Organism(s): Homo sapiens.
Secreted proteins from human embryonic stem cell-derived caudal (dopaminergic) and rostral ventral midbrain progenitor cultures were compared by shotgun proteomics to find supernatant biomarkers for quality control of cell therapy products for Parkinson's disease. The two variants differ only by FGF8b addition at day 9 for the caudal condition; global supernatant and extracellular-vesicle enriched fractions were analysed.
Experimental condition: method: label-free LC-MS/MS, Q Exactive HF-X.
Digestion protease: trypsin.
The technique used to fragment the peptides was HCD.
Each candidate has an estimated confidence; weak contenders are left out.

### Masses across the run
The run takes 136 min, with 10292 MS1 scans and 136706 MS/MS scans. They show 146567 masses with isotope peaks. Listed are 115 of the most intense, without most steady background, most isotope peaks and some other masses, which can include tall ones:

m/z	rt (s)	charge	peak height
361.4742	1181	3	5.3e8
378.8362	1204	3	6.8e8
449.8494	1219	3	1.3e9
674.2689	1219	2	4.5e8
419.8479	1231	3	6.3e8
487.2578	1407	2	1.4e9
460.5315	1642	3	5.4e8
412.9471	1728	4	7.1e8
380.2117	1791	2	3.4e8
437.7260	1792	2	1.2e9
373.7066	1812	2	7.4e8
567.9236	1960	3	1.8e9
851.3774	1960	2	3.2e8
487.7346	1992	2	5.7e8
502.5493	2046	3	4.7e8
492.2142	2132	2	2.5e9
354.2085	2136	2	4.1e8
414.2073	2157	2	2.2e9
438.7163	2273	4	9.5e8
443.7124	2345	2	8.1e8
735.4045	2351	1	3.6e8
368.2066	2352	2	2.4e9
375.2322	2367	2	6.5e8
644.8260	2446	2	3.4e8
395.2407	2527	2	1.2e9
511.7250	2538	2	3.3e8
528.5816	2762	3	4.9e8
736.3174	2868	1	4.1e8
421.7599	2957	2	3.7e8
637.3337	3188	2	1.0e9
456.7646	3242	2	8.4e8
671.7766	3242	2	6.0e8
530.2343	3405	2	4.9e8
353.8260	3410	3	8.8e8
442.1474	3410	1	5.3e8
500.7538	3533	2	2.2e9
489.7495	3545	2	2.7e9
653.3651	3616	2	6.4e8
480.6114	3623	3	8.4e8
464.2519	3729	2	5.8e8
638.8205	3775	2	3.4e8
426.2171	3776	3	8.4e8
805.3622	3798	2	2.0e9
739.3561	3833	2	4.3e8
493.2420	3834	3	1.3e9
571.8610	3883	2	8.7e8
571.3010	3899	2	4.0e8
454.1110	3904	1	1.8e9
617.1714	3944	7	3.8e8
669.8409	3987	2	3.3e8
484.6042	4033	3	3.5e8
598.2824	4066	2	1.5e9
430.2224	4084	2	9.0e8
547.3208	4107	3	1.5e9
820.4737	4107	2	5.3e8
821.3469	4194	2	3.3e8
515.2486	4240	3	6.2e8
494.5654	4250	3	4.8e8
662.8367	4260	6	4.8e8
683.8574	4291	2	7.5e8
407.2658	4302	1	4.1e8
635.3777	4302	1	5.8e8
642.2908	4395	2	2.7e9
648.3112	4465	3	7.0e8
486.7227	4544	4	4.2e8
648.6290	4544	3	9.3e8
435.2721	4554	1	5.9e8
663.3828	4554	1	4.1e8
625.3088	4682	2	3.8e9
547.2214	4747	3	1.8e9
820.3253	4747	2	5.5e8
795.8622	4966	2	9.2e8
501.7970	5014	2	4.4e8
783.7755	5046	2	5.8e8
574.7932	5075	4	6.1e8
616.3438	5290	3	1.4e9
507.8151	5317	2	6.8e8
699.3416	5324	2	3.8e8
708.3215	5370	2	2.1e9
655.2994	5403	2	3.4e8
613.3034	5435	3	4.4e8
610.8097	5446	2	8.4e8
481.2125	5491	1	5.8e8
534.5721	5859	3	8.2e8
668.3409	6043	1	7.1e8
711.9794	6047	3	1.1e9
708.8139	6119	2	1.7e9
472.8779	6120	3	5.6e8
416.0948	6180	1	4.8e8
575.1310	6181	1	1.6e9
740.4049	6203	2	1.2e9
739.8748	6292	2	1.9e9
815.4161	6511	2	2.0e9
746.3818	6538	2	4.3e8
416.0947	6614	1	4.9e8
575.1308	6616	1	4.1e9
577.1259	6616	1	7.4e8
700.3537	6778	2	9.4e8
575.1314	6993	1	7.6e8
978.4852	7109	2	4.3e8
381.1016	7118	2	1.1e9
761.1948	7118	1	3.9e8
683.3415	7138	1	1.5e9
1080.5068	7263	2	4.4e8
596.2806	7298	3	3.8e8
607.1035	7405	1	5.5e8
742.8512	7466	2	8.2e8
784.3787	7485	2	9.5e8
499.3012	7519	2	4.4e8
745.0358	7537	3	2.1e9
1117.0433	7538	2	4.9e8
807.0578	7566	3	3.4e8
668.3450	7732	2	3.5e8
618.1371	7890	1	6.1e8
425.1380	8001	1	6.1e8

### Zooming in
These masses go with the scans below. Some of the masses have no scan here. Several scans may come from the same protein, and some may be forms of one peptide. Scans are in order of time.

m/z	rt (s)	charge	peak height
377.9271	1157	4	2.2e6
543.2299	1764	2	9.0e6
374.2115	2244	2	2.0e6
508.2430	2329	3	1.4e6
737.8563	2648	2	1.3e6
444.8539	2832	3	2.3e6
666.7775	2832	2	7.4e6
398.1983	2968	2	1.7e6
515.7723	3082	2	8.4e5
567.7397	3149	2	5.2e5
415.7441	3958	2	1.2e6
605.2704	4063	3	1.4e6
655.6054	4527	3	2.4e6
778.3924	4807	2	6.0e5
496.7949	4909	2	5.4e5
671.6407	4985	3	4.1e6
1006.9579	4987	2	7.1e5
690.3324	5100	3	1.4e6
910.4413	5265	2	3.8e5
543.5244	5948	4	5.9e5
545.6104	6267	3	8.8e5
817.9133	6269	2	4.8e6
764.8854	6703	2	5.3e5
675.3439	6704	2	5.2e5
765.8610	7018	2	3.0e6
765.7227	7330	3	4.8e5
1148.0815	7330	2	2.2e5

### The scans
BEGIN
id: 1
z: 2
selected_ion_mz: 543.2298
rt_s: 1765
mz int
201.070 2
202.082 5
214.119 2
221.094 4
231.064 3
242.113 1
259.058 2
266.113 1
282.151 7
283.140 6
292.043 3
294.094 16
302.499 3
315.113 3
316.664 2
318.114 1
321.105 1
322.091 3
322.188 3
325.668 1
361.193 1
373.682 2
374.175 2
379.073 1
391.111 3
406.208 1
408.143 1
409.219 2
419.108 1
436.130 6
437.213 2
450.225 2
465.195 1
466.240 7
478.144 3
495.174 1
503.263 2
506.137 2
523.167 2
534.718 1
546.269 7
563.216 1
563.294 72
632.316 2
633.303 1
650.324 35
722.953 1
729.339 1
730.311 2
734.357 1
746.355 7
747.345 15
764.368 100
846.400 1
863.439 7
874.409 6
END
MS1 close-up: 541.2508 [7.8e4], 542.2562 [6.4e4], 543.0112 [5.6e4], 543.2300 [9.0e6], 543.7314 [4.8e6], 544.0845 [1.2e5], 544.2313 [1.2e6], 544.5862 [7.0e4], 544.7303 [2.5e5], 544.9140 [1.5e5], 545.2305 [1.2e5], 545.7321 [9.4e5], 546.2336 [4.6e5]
Call: C[Cysteinyl]VNSPGSFR, probability 0.90
Protein: Fibulin-1 (FBLN1, P23142)
Interpreted peaks: {"322.19": "y2", "409.22": "y3", "466.24": "y4", "563.29": "y5", "282.15": "y5(2+)", "650.32": "y6", "325.67": "y6(2+)", "764.37": "y7", "863.44": "y8", "322.09": "b2", "436.13": "b3", "523.17": "b4", "546.27": "y5-NH3", "632.32": "y6-H2O", "633.30": "y6-NH3", "316.66": "y6-H2O(2+)", "746.36": "y7-H2O", "747.35": "y7-NH3", "373.68": "y7-H2O(2+)", "374.18": "y7-NH3(2+)", "846.40": "y8-NH3", "419.11": "b3-NH3", "506.14": "b4-NH3", "294.09": "a2", "408.14": "a3", "534.72": "p-NH3(2+)", "202.08": "internal NS", "214.12": "internal VN", "242.11": "internal SPG"}

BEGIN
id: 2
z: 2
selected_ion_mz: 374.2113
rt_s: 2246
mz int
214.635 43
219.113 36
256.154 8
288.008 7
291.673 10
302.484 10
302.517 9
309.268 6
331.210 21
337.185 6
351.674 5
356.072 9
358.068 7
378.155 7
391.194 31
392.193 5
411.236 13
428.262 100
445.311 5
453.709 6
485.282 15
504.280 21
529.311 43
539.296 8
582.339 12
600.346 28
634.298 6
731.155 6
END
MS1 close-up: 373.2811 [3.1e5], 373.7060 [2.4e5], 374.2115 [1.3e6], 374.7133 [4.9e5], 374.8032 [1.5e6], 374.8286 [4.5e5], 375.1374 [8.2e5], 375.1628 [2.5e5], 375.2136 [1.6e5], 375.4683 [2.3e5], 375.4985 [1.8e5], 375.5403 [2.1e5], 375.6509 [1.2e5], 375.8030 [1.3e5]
Call: FATPGVR, probability 0.98
Protein: Calsyntenin-3 (CLSTN3, Q9BQT9)
Interpreted peaks: {"331.21": "y3", "428.26": "y4", "214.64": "y4(2+)", "529.31": "y5", "600.35": "y6", "219.11": "b2", "411.24": "y4-NH3", "256.15": "y5-H2O(2+)", "582.34": "y6-H2O", "291.67": "y6-H2O(2+)"}

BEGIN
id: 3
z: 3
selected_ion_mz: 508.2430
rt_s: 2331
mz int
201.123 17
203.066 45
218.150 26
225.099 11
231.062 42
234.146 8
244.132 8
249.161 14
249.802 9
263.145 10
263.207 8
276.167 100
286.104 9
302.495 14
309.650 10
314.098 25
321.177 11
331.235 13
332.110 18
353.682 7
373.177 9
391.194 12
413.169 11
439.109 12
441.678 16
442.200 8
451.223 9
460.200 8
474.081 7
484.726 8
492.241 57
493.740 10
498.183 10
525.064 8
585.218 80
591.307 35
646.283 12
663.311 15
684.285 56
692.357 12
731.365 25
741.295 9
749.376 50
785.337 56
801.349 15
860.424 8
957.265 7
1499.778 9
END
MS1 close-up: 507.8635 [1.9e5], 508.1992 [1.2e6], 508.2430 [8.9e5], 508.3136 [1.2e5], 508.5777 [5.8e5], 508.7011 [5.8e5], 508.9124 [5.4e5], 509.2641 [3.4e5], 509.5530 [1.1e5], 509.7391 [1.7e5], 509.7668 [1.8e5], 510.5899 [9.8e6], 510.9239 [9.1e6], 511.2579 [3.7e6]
Call: KDESWQGTVTDTR, probability 0.99
Protein: Calsyntenin-3 (CLSTN3, Q9BQT9)
Interpreted peaks: {"276.17": "y2", "391.19": "y3", "492.24": "y4", "591.31": "y5", "692.36": "y6", "749.38": "y7", "244.13": "b2", "373.18": "b3", "460.20": "b4", "646.28": "b5", "731.37": "y7-H2O", "860.42": "y8-NH3", "442.20": "b4-H2O", "314.10": "internal DES-H2O", "332.11": "internal DES"}

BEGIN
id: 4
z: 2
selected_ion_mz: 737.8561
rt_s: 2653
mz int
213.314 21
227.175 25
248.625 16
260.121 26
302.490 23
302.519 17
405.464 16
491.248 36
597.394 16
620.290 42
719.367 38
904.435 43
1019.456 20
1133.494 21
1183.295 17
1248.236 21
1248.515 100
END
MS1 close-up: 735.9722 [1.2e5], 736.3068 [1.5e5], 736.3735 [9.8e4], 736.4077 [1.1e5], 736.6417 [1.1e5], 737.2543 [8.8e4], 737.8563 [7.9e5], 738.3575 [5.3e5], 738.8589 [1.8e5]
Call: LIDNDGNIENTEK, probability 0.99
Protein: Calsyntenin-3 (CLSTN3, Q9BQT9)
Interpreted peaks: {"491.25": "y4", "620.29": "y5", "904.44": "y8", "1019.46": "y9", "1133.49": "y10", "1248.52": "y11", "227.18": "b2"}

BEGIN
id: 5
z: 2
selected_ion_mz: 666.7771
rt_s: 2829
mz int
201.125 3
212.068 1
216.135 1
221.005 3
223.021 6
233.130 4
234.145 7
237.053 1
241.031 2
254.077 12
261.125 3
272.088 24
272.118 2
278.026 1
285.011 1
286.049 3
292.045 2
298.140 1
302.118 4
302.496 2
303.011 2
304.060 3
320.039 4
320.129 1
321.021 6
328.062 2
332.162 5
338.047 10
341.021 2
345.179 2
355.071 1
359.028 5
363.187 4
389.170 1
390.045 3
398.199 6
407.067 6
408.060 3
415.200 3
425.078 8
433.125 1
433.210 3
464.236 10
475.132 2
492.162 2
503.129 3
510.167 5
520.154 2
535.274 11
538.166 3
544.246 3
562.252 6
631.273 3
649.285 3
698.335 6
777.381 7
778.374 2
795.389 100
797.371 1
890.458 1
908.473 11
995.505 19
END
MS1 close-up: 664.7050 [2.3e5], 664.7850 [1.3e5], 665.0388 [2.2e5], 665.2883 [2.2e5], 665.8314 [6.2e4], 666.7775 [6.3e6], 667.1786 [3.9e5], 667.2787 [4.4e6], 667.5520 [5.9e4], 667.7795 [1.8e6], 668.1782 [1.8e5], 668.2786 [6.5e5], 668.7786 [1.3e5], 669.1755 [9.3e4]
Call: DC[Cysteinyl]SLPYATESK, probability 0.90
Protein: Fibulin-1 (FBLN1, P23142)
Interpreted peaks: {"234.15": "y2", "363.19": "y3", "464.24": "y4", "535.27": "y5", "698.34": "y6", "795.39": "y7", "398.20": "y7(2+)", "908.47": "y8", "995.51": "y9", "338.05": "b2", "425.08": "b3", "538.17": "b4", "216.14": "y2-H2O", "345.18": "y3-H2O", "777.38": "y7-H2O", "890.46": "y8-H2O", "320.04": "b2-H2O", "407.07": "b3-H2O", "520.15": "b4-H2O", "510.17": "a4", "201.13": "internal SL", "233.13": "internal PY-CO", "261.13": "internal PY", "332.16": "internal PYA", "433.21": "internal PYAT", "562.25": "internal PYATE", "649.29": "internal PYATES"}

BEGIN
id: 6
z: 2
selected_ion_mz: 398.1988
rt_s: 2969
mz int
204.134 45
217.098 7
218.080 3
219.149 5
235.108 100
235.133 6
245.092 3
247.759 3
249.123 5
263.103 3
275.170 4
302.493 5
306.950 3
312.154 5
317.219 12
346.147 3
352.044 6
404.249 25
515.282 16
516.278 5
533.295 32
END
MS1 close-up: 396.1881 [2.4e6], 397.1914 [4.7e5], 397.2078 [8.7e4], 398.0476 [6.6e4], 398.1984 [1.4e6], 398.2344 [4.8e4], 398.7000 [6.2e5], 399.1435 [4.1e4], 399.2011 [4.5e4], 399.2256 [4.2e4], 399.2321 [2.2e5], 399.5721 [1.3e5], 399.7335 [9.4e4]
Call: DFESLGK, probability 0.98
Protein: Calsyntenin-3 (CLSTN3, Q9BQT9)
Interpreted peaks: {"204.13": "y2", "317.22": "y3", "404.25": "y4", "533.30": "y5", "263.10": "b2", "515.28": "y5-H2O", "245.09": "b2-H2O", "235.11": "a2"}

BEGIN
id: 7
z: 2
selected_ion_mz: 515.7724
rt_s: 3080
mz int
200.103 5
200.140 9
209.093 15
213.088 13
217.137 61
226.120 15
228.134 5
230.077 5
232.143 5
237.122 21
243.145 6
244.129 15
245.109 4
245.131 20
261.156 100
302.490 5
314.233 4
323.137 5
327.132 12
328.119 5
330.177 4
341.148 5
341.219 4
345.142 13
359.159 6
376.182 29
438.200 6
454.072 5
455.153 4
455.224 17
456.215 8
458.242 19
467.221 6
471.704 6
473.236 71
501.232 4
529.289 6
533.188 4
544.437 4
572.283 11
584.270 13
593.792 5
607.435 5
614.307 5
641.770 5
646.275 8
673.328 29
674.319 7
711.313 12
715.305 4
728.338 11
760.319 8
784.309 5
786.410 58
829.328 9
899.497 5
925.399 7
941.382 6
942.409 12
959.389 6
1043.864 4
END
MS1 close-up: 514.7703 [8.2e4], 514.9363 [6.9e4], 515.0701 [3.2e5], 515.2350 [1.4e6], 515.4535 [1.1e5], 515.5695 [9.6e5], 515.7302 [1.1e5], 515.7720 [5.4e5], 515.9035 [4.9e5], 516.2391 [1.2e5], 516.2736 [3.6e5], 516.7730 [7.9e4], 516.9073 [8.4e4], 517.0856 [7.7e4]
Call: MILTNPEGR, probability 0.99
Protein: Receptor-type tyrosine-protein phosphatase kappa (PTPRK, Q15262)
Interpreted peaks: {"232.14": "y2", "458.24": "y4", "572.28": "y5", "673.33": "y6", "786.41": "y7", "899.50": "y8", "245.13": "b2", "217.14": "a2", "323.14": "internal NPE-H2O", "341.15": "internal NPE"}

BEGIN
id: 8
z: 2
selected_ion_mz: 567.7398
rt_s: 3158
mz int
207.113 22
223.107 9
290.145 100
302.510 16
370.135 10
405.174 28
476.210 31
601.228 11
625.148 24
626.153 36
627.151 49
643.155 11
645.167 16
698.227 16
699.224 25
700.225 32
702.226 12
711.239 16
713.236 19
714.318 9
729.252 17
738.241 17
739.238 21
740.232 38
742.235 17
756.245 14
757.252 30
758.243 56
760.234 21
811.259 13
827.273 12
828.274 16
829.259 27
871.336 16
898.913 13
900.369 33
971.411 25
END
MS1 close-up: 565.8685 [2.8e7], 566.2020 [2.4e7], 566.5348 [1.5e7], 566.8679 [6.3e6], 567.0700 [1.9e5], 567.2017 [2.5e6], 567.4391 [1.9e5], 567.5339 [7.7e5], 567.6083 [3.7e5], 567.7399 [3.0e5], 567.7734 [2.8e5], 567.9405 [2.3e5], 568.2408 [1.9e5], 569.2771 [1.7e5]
Call: YAGEIC[Cysteinyl]GFR, probability 0.40 or another sequence or form, probability 0.60
Protein: Calsyntenin-3 (CLSTN3, Q9BQT9), if the peptide is right
Interpreted peaks: {"601.23": "y4", "714.32": "y5", "900.37": "y7", "971.41": "y8", "207.11": "a2"}

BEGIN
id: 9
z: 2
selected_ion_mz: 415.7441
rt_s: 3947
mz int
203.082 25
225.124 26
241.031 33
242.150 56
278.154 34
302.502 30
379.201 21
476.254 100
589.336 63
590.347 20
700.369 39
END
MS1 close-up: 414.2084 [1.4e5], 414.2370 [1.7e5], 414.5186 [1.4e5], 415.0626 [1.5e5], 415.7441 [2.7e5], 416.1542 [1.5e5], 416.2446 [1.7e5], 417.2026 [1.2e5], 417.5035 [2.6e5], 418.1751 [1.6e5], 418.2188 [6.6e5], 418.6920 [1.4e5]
Call: LQLPTMK, probability 0.99
Protein: Receptor-type tyrosine-protein phosphatase kappa (PTPRK, Q15262)
Interpreted peaks: {"278.15": "y2", "379.20": "y3", "476.25": "y4", "589.34": "y5", "242.15": "b2", "700.37": "y6-NH3", "225.12": "b2-NH3"}

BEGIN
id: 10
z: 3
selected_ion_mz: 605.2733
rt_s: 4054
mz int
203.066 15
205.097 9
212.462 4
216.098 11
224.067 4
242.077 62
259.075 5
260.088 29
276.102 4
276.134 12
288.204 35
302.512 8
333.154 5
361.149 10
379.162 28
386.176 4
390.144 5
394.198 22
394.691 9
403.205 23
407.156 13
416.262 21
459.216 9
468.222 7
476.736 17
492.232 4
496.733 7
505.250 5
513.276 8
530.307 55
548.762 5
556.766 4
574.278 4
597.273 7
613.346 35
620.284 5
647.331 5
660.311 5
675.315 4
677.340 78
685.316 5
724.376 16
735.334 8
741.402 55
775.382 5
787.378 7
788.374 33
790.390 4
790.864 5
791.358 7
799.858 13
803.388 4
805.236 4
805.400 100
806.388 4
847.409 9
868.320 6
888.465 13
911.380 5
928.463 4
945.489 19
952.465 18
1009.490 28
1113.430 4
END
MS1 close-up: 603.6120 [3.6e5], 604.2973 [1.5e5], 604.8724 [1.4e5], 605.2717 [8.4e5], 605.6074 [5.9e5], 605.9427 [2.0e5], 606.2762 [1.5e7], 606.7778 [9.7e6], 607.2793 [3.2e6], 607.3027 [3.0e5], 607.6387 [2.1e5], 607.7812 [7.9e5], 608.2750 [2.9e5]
Call: SQETGDLDVGGLQETDK with a sodium ion in place of a proton (+21.982 Da); the site is not settled, probability 0.40 or another sequence or form, probability 0.60
Protein: Fibulin-1 (FBLN1, P23142), if the peptide is right
Interpreted peaks: {"492.23": "y4", "620.28": "y5", "790.39": "y7", "847.41": "y8", "735.33": "y14(2+)", "799.86": "y15(2+)", "216.10": "b2", "868.32": "b8", "928.46": "y9-H2O"}

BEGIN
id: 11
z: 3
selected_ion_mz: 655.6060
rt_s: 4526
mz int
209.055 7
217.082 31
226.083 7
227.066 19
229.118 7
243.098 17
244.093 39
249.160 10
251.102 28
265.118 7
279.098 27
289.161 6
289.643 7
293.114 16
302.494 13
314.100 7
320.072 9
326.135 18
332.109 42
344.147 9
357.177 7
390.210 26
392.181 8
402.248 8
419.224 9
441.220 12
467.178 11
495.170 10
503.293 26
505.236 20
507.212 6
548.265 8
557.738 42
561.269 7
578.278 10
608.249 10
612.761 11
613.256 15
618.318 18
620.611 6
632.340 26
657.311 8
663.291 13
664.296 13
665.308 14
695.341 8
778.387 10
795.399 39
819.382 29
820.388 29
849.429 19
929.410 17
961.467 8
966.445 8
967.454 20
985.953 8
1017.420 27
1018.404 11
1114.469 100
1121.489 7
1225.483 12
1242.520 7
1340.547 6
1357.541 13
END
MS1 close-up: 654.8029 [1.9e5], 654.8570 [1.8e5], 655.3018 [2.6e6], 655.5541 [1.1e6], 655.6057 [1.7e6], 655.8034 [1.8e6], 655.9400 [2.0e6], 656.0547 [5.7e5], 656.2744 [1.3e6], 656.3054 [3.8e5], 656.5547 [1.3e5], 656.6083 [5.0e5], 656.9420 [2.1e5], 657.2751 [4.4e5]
Call: TDDYLDQPC[Cysteinyl]YETINR, probability 0.90
Protein: Rab GDP dissociation inhibitor beta (GDI2, P50395)
Interpreted peaks: {"289.16": "y2", "402.25": "y3", "503.29": "y4", "632.34": "y5", "795.40": "y6", "1017.42": "y7", "1114.47": "y8", "557.74": "y8(2+)", "1242.52": "y9", "1357.54": "y10", "217.08": "b2", "332.11": "b3", "495.17": "b4", "608.25": "b5", "778.39": "y6-NH3", "1225.48": "y9-NH3", "612.76": "y9-H2O(2+)", "613.26": "y9-NH3(2+)", "1340.55": "y10-NH3", "314.10": "b3-H2O", "467.18": "a4", "229.12": "internal LD", "244.09": "internal DQ", "251.10": "internal DY-CO", "265.12": "internal YE-CO", "279.10": "internal DY", "293.11": "internal YE", "320.07": "internal PC[Cysteinyl]", "357.18": "internal LDQ", "392.18": "internal DYL", "507.21": "internal DDYL"}

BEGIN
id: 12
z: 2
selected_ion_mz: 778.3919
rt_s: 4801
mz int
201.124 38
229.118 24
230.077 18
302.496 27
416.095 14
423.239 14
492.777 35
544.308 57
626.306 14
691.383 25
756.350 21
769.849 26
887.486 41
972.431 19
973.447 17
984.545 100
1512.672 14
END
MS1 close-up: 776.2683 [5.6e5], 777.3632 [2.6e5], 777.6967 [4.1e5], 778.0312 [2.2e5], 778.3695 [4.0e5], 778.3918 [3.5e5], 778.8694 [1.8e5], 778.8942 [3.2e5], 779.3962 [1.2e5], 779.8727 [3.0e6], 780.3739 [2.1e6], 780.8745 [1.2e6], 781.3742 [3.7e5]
Call: DINDNPPVFPATQK, probability 0.90
Protein: Protocadherin alpha-4 (PCDHA4, Q9UN74) (or a close relative)
Interpreted peaks: {"544.31": "y5", "691.38": "y6", "887.49": "y8", "984.55": "y9", "492.78": "y9(2+)", "229.12": "b2", "201.12": "a2", "230.08": "internal ND"}

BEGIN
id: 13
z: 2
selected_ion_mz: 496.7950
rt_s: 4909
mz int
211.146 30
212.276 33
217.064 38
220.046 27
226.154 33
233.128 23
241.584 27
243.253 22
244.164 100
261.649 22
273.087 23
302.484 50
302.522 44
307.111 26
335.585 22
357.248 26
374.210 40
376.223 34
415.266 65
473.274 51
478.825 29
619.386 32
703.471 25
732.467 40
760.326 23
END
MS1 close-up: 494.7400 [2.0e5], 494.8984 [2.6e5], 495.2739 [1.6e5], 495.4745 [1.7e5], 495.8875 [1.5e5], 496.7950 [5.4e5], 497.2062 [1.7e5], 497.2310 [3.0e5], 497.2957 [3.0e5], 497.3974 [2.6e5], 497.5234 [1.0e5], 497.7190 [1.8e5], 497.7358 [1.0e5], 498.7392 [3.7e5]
Call: YPLYVIPK, probability 0.99
Protein: 2-phosphoxylose phosphatase 1 (PXYLP1, Q8TE99)
Interpreted peaks: {"244.16": "y2", "357.25": "y3", "619.39": "y5", "732.47": "y6", "415.27": "y7(2+)", "374.21": "b3", "226.15": "y2-H2O", "233.13": "a2", "376.22": "internal LYV"}

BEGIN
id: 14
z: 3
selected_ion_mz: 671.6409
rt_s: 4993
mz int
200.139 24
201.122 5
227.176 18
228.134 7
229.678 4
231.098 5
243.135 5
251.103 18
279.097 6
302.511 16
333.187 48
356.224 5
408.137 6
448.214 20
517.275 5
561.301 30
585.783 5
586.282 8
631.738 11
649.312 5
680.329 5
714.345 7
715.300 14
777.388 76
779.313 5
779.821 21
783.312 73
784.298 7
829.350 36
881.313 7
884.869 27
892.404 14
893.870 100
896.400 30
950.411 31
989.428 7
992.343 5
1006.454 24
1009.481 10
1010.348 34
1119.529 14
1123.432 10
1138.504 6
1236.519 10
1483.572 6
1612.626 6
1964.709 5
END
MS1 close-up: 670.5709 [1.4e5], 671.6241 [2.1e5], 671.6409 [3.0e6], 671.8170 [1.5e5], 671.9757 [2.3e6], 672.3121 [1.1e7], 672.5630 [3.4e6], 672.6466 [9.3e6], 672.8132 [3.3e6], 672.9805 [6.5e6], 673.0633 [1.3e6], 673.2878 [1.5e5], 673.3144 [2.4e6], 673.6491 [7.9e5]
Call: IIEVEEEQEDPYLNDR with a sodium ion in place of a proton (+21.982 Da); the site is not settled, probability 0.90
Protein: Fibulin-1 (FBLN1, P23142)
Interpreted peaks: {"517.28": "y4", "680.33": "y5", "777.39": "y6", "892.40": "y7", "715.30": "y11(2+)", "779.82": "y12(2+)", "829.35": "y13(2+)", "893.87": "y14(2+)", "950.41": "y15(2+)", "227.18": "b2", "356.22": "b3", "1236.52": "b10", "884.87": "y14-H2O(2+)", "200.14": "internal LN-CO", "228.13": "internal LN", "243.14": "internal IE"}

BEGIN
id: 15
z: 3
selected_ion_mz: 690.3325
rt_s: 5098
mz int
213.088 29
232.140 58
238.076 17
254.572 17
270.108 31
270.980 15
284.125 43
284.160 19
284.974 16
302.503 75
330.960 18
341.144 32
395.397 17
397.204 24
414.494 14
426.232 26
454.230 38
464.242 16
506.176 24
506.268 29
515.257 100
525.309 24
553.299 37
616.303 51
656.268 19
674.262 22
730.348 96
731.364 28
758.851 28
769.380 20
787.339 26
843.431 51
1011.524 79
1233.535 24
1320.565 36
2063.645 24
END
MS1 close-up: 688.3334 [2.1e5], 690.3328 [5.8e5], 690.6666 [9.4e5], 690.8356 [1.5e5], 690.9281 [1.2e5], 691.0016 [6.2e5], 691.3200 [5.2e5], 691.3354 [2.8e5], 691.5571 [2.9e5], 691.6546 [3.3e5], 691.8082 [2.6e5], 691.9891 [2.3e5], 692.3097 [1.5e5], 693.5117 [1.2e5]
Call: VGPDALPVSC[Cysteinyl]PALNTPADGR, probability 0.40 or another sequence or form, probability 0.60
Protein: Fibulin-7 (FBLN7, Q53RD9), if the peptide is right
Interpreted peaks: {"232.14": "y2", "515.26": "y5", "616.30": "y6", "730.35": "y7", "843.43": "y8", "1011.52": "y10", "506.27": "y10(2+)", "1233.54": "y11", "1320.57": "y12", "758.85": "y14(2+)", "553.30": "b6", "213.09": "internal PD", "270.11": "internal GPD", "284.13": "internal PDA", "284.16": "internal PVS", "341.14": "internal GPDA", "426.23": "internal LNTP", "506.18": "internal PVSC[Cysteinyl]", "674.26": "internal PVSC[Cysteinyl]PA"}

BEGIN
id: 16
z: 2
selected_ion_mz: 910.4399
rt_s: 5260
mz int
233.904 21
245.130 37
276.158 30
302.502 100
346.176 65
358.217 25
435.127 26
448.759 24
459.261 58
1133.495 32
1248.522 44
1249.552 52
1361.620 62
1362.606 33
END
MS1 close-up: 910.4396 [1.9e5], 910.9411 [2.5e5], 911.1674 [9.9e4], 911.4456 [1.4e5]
Call: TPFLIDNDGNIENTEK, probability 0.90
Protein: Calsyntenin-3 (CLSTN3, Q9BQT9)
Interpreted peaks: {"276.16": "y2", "1133.50": "y10", "1248.52": "y11", "1361.62": "y12", "346.18": "b3", "459.26": "b4", "245.13": "internal PF"}

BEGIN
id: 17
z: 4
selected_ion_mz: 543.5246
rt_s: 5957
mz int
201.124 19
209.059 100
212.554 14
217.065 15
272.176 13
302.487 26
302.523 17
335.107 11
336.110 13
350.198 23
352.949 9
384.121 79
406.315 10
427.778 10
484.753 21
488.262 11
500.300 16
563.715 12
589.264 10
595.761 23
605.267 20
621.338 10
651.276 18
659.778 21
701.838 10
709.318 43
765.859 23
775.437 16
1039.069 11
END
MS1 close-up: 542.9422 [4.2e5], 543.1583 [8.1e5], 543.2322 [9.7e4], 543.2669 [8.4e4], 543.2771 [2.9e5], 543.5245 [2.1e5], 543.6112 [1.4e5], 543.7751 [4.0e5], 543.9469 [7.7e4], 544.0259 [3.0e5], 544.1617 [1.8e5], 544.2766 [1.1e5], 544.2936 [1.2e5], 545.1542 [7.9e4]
Call: LVEWIIVQC[Cysteinyl]GPDVGRPDR, probability 0.40 or another sequence or form, probability 0.60
Protein: Transgelin (TAGLN, Q01995), if the peptide is right
Interpreted peaks: {"350.20": "y6(2+)", "484.75": "y9(2+)", "595.76": "y10(2+)", "659.78": "y11(2+)", "709.32": "y12(2+)", "765.86": "y13(2+)", "651.28": "y11-NH3(2+)"}

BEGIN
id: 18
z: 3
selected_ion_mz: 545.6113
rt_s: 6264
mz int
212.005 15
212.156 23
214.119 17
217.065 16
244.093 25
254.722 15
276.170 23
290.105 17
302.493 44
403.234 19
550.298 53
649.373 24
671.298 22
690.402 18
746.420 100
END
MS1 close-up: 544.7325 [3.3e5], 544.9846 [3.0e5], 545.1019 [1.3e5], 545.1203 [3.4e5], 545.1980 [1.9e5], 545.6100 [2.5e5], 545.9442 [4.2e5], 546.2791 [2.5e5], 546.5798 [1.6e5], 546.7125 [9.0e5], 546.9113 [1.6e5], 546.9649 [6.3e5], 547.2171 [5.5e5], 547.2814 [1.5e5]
Call: VNDVNEFAPVFVER, probability 0.90
Protein: Calsyntenin-3 (CLSTN3, Q9BQT9)
Interpreted peaks: {"403.23": "y3", "550.30": "y4", "649.37": "y5", "746.42": "y6", "214.12": "b2", "671.30": "b6", "244.09": "internal NE"}

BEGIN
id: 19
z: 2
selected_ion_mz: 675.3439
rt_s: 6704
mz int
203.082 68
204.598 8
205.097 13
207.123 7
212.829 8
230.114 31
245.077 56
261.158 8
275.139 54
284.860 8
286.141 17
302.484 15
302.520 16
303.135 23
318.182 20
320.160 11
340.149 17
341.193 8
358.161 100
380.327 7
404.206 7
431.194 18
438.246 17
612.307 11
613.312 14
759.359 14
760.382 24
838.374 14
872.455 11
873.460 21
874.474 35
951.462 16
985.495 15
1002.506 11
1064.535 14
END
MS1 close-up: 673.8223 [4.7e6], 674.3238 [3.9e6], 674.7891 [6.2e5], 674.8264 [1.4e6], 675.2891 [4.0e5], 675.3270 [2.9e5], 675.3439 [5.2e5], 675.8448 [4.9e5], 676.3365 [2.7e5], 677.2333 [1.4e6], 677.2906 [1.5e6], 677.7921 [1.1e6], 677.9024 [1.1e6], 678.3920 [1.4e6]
Call: DGIILC[Cysteinyl]ELINK, probability 0.35 or another sequence or form, probability 0.65
Protein: Calponin-3 (CNN3, Q15417), if the peptide is right
Interpreted peaks: {"261.16": "y2", "838.37": "y6", "951.46": "y7", "1064.54": "y8", "286.14": "b3"}

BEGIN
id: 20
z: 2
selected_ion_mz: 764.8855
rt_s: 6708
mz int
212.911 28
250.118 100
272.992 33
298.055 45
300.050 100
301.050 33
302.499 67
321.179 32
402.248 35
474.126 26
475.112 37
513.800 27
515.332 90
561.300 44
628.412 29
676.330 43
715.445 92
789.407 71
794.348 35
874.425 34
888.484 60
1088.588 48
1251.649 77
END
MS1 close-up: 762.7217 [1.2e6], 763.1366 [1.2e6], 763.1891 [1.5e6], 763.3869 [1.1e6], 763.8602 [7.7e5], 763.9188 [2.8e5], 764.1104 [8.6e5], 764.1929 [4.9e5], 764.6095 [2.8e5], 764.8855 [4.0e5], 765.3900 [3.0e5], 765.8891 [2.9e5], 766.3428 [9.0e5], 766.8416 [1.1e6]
Call: NYYSLVLDSALDR, probability 0.99
Protein: Protocadherin alpha-4 (PCDHA4, Q9UN74) (or a close relative)
Interpreted peaks: {"561.30": "y5", "676.33": "y6", "789.41": "y7", "888.48": "y8", "1088.59": "y10", "1251.65": "y11", "250.12": "a2"}

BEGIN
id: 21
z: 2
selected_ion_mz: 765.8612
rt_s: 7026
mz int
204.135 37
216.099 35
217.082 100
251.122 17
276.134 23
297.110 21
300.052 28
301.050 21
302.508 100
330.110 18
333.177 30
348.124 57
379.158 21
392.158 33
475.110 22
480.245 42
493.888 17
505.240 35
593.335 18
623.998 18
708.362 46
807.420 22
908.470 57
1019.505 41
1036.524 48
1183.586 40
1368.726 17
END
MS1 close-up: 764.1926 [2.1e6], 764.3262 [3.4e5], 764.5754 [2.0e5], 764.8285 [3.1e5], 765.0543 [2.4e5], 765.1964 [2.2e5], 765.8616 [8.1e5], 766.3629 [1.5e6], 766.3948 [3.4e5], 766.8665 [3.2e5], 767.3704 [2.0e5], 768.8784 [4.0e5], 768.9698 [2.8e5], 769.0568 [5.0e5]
Call: TDMFQTVDLFEGK, probability 0.99
Protein: Transgelin (TAGLN, Q01995)
Interpreted peaks: {"204.14": "y2", "333.18": "y3", "480.25": "y4", "593.34": "y5", "708.36": "y6", "807.42": "y7", "908.47": "y8", "1036.52": "y9", "1183.59": "y10", "217.08": "b2", "348.12": "b3", "1019.51": "y9-NH3", "330.11": "b3-H2O", "276.13": "internal FQ"}

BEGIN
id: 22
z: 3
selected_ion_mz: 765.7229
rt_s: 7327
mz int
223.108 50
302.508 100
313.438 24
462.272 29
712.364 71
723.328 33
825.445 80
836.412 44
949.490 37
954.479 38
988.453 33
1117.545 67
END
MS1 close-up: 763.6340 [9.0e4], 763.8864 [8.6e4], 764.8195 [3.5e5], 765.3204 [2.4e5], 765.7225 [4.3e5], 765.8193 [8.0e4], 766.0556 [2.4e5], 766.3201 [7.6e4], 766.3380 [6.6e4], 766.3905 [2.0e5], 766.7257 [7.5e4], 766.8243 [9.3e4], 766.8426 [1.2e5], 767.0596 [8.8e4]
Call: EPLDPNGIITQYEISYSSIR, probability 0.90
Protein: Receptor-type tyrosine-protein phosphatase kappa (PTPRK, Q15262)
Interpreted peaks: {"462.27": "y4", "712.36": "y6", "825.45": "y7", "954.48": "y8", "1117.55": "y9", "723.33": "b7", "836.41": "b8", "949.49": "b9"}

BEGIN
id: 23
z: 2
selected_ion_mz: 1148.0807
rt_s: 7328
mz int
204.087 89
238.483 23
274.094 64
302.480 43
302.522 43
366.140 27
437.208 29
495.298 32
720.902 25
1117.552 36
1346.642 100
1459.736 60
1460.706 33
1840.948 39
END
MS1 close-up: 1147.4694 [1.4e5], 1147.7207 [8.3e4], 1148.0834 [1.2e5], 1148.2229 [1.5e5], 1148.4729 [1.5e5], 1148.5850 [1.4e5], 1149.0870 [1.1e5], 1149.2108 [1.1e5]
Call: EPLDPNGIITQYEISYSSIR, probability 0.60 or another sequence or form, probability 0.40
Protein: Receptor-type tyrosine-protein phosphatase kappa (PTPRK, Q15262), if the peptide is right
Interpreted peaks: {"1117.55": "y9", "1346.64": "y11", "1459.74": "y12", "1840.95": "y16", "437.21": "b4-H2O"}

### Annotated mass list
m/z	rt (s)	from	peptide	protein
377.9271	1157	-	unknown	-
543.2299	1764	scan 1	C[Cysteinyl]VNSPGSFR	FBLN1
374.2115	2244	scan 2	FATPGVR	CLSTN3
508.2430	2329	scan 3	KDESWQGTVTDTR	CLSTN3
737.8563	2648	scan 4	LIDNDGNIENTEK	CLSTN3
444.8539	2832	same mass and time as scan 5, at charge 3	DC[Cysteinyl]SLPYATESK	FBLN1
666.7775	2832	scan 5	DC[Cysteinyl]SLPYATESK	FBLN1
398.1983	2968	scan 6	DFESLGK	CLSTN3
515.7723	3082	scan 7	MILTNPEGR	PTPRK
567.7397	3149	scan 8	YAGEIC[Cysteinyl]GFR (only a guess)	CLSTN3, if the peptide is right
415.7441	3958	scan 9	LQLPTMK	PTPRK
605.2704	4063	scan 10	SQETGDLDVGGLQETDK plus a sodium ion in place of a proton (+21.982 Da), site not determined (only a guess)	FBLN1, if the peptide is right
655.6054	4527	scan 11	TDDYLDQPC[Cysteinyl]YETINR	GDI2
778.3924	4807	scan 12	DINDNPPVFPATQK	PCDHA4 (or a close relative)
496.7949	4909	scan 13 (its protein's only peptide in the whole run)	YPLYVIPK	PXYLP1 (rests on one peptide)
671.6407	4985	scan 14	IIEVEEEQEDPYLNDR and a sodium ion in place of a proton (+21.982 Da), position not fixed by the fragments	FBLN1
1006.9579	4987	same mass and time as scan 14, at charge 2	IIEVEEEQEDPYLNDR + a sodium ion in place of a proton (+21.982 Da) (site open)	FBLN1
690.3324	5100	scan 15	VGPDALPVSC[Cysteinyl]PALNTPADGR (only a guess)	FBLN7, if the peptide is right
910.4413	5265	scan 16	TPFLIDNDGNIENTEK	CLSTN3
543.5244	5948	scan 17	LVEWIIVQC[Cysteinyl]GPDVGRPDR (only a guess)	TAGLN, if the peptide is right
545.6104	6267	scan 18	VNDVNEFAPVFVER	CLSTN3
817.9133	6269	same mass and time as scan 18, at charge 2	VNDVNEFAPVFVER	CLSTN3
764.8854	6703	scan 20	NYYSLVLDSALDR	PCDHA4 (or a close relative)
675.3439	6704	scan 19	DGIILC[Cysteinyl]ELINK (only a guess)	CNN3, if the peptide is right
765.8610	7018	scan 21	TDMFQTVDLFEGK	TAGLN
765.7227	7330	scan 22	EPLDPNGIITQYEISYSSIR	PTPRK
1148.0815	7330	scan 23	EPLDPNGIITQYEISYSSIR (uncertain)	PTPRK, if the peptide is right

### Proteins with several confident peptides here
- Scans 1, 5 and 14: 3 peptides of Fibulin-1 (FBLN1, P23142). These scans cover residues 49-59, 164-179 and 373-381 of its 703 residues. Scan 10 may belong here too.
- Scans 2, 3, 4, 6, 16 and 18: 6 peptides of Calsyntenin-3 (CLSTN3, Q9BQT9). These scans cover residues 135-148, 190-205, 557-563, 601-607 and 684-696 of its 956 residues. Scan 8 may belong here too.
- Scans 7, 9 and 22: 3 peptides of Receptor-type tyrosine-protein phosphatase kappa (PTPRK, Q15262). These scans cover residues 93-99, 467-475 and 513-532 of its 1439 residues. Scan 23 may belong here too.
- Scans 12 and 20: 2 peptides of Protocadherin alpha-4 (PCDHA4, Q9UN74). These scans cover residues 125-138 and 403-415 of its 947 residues. Each could also come from a close relative.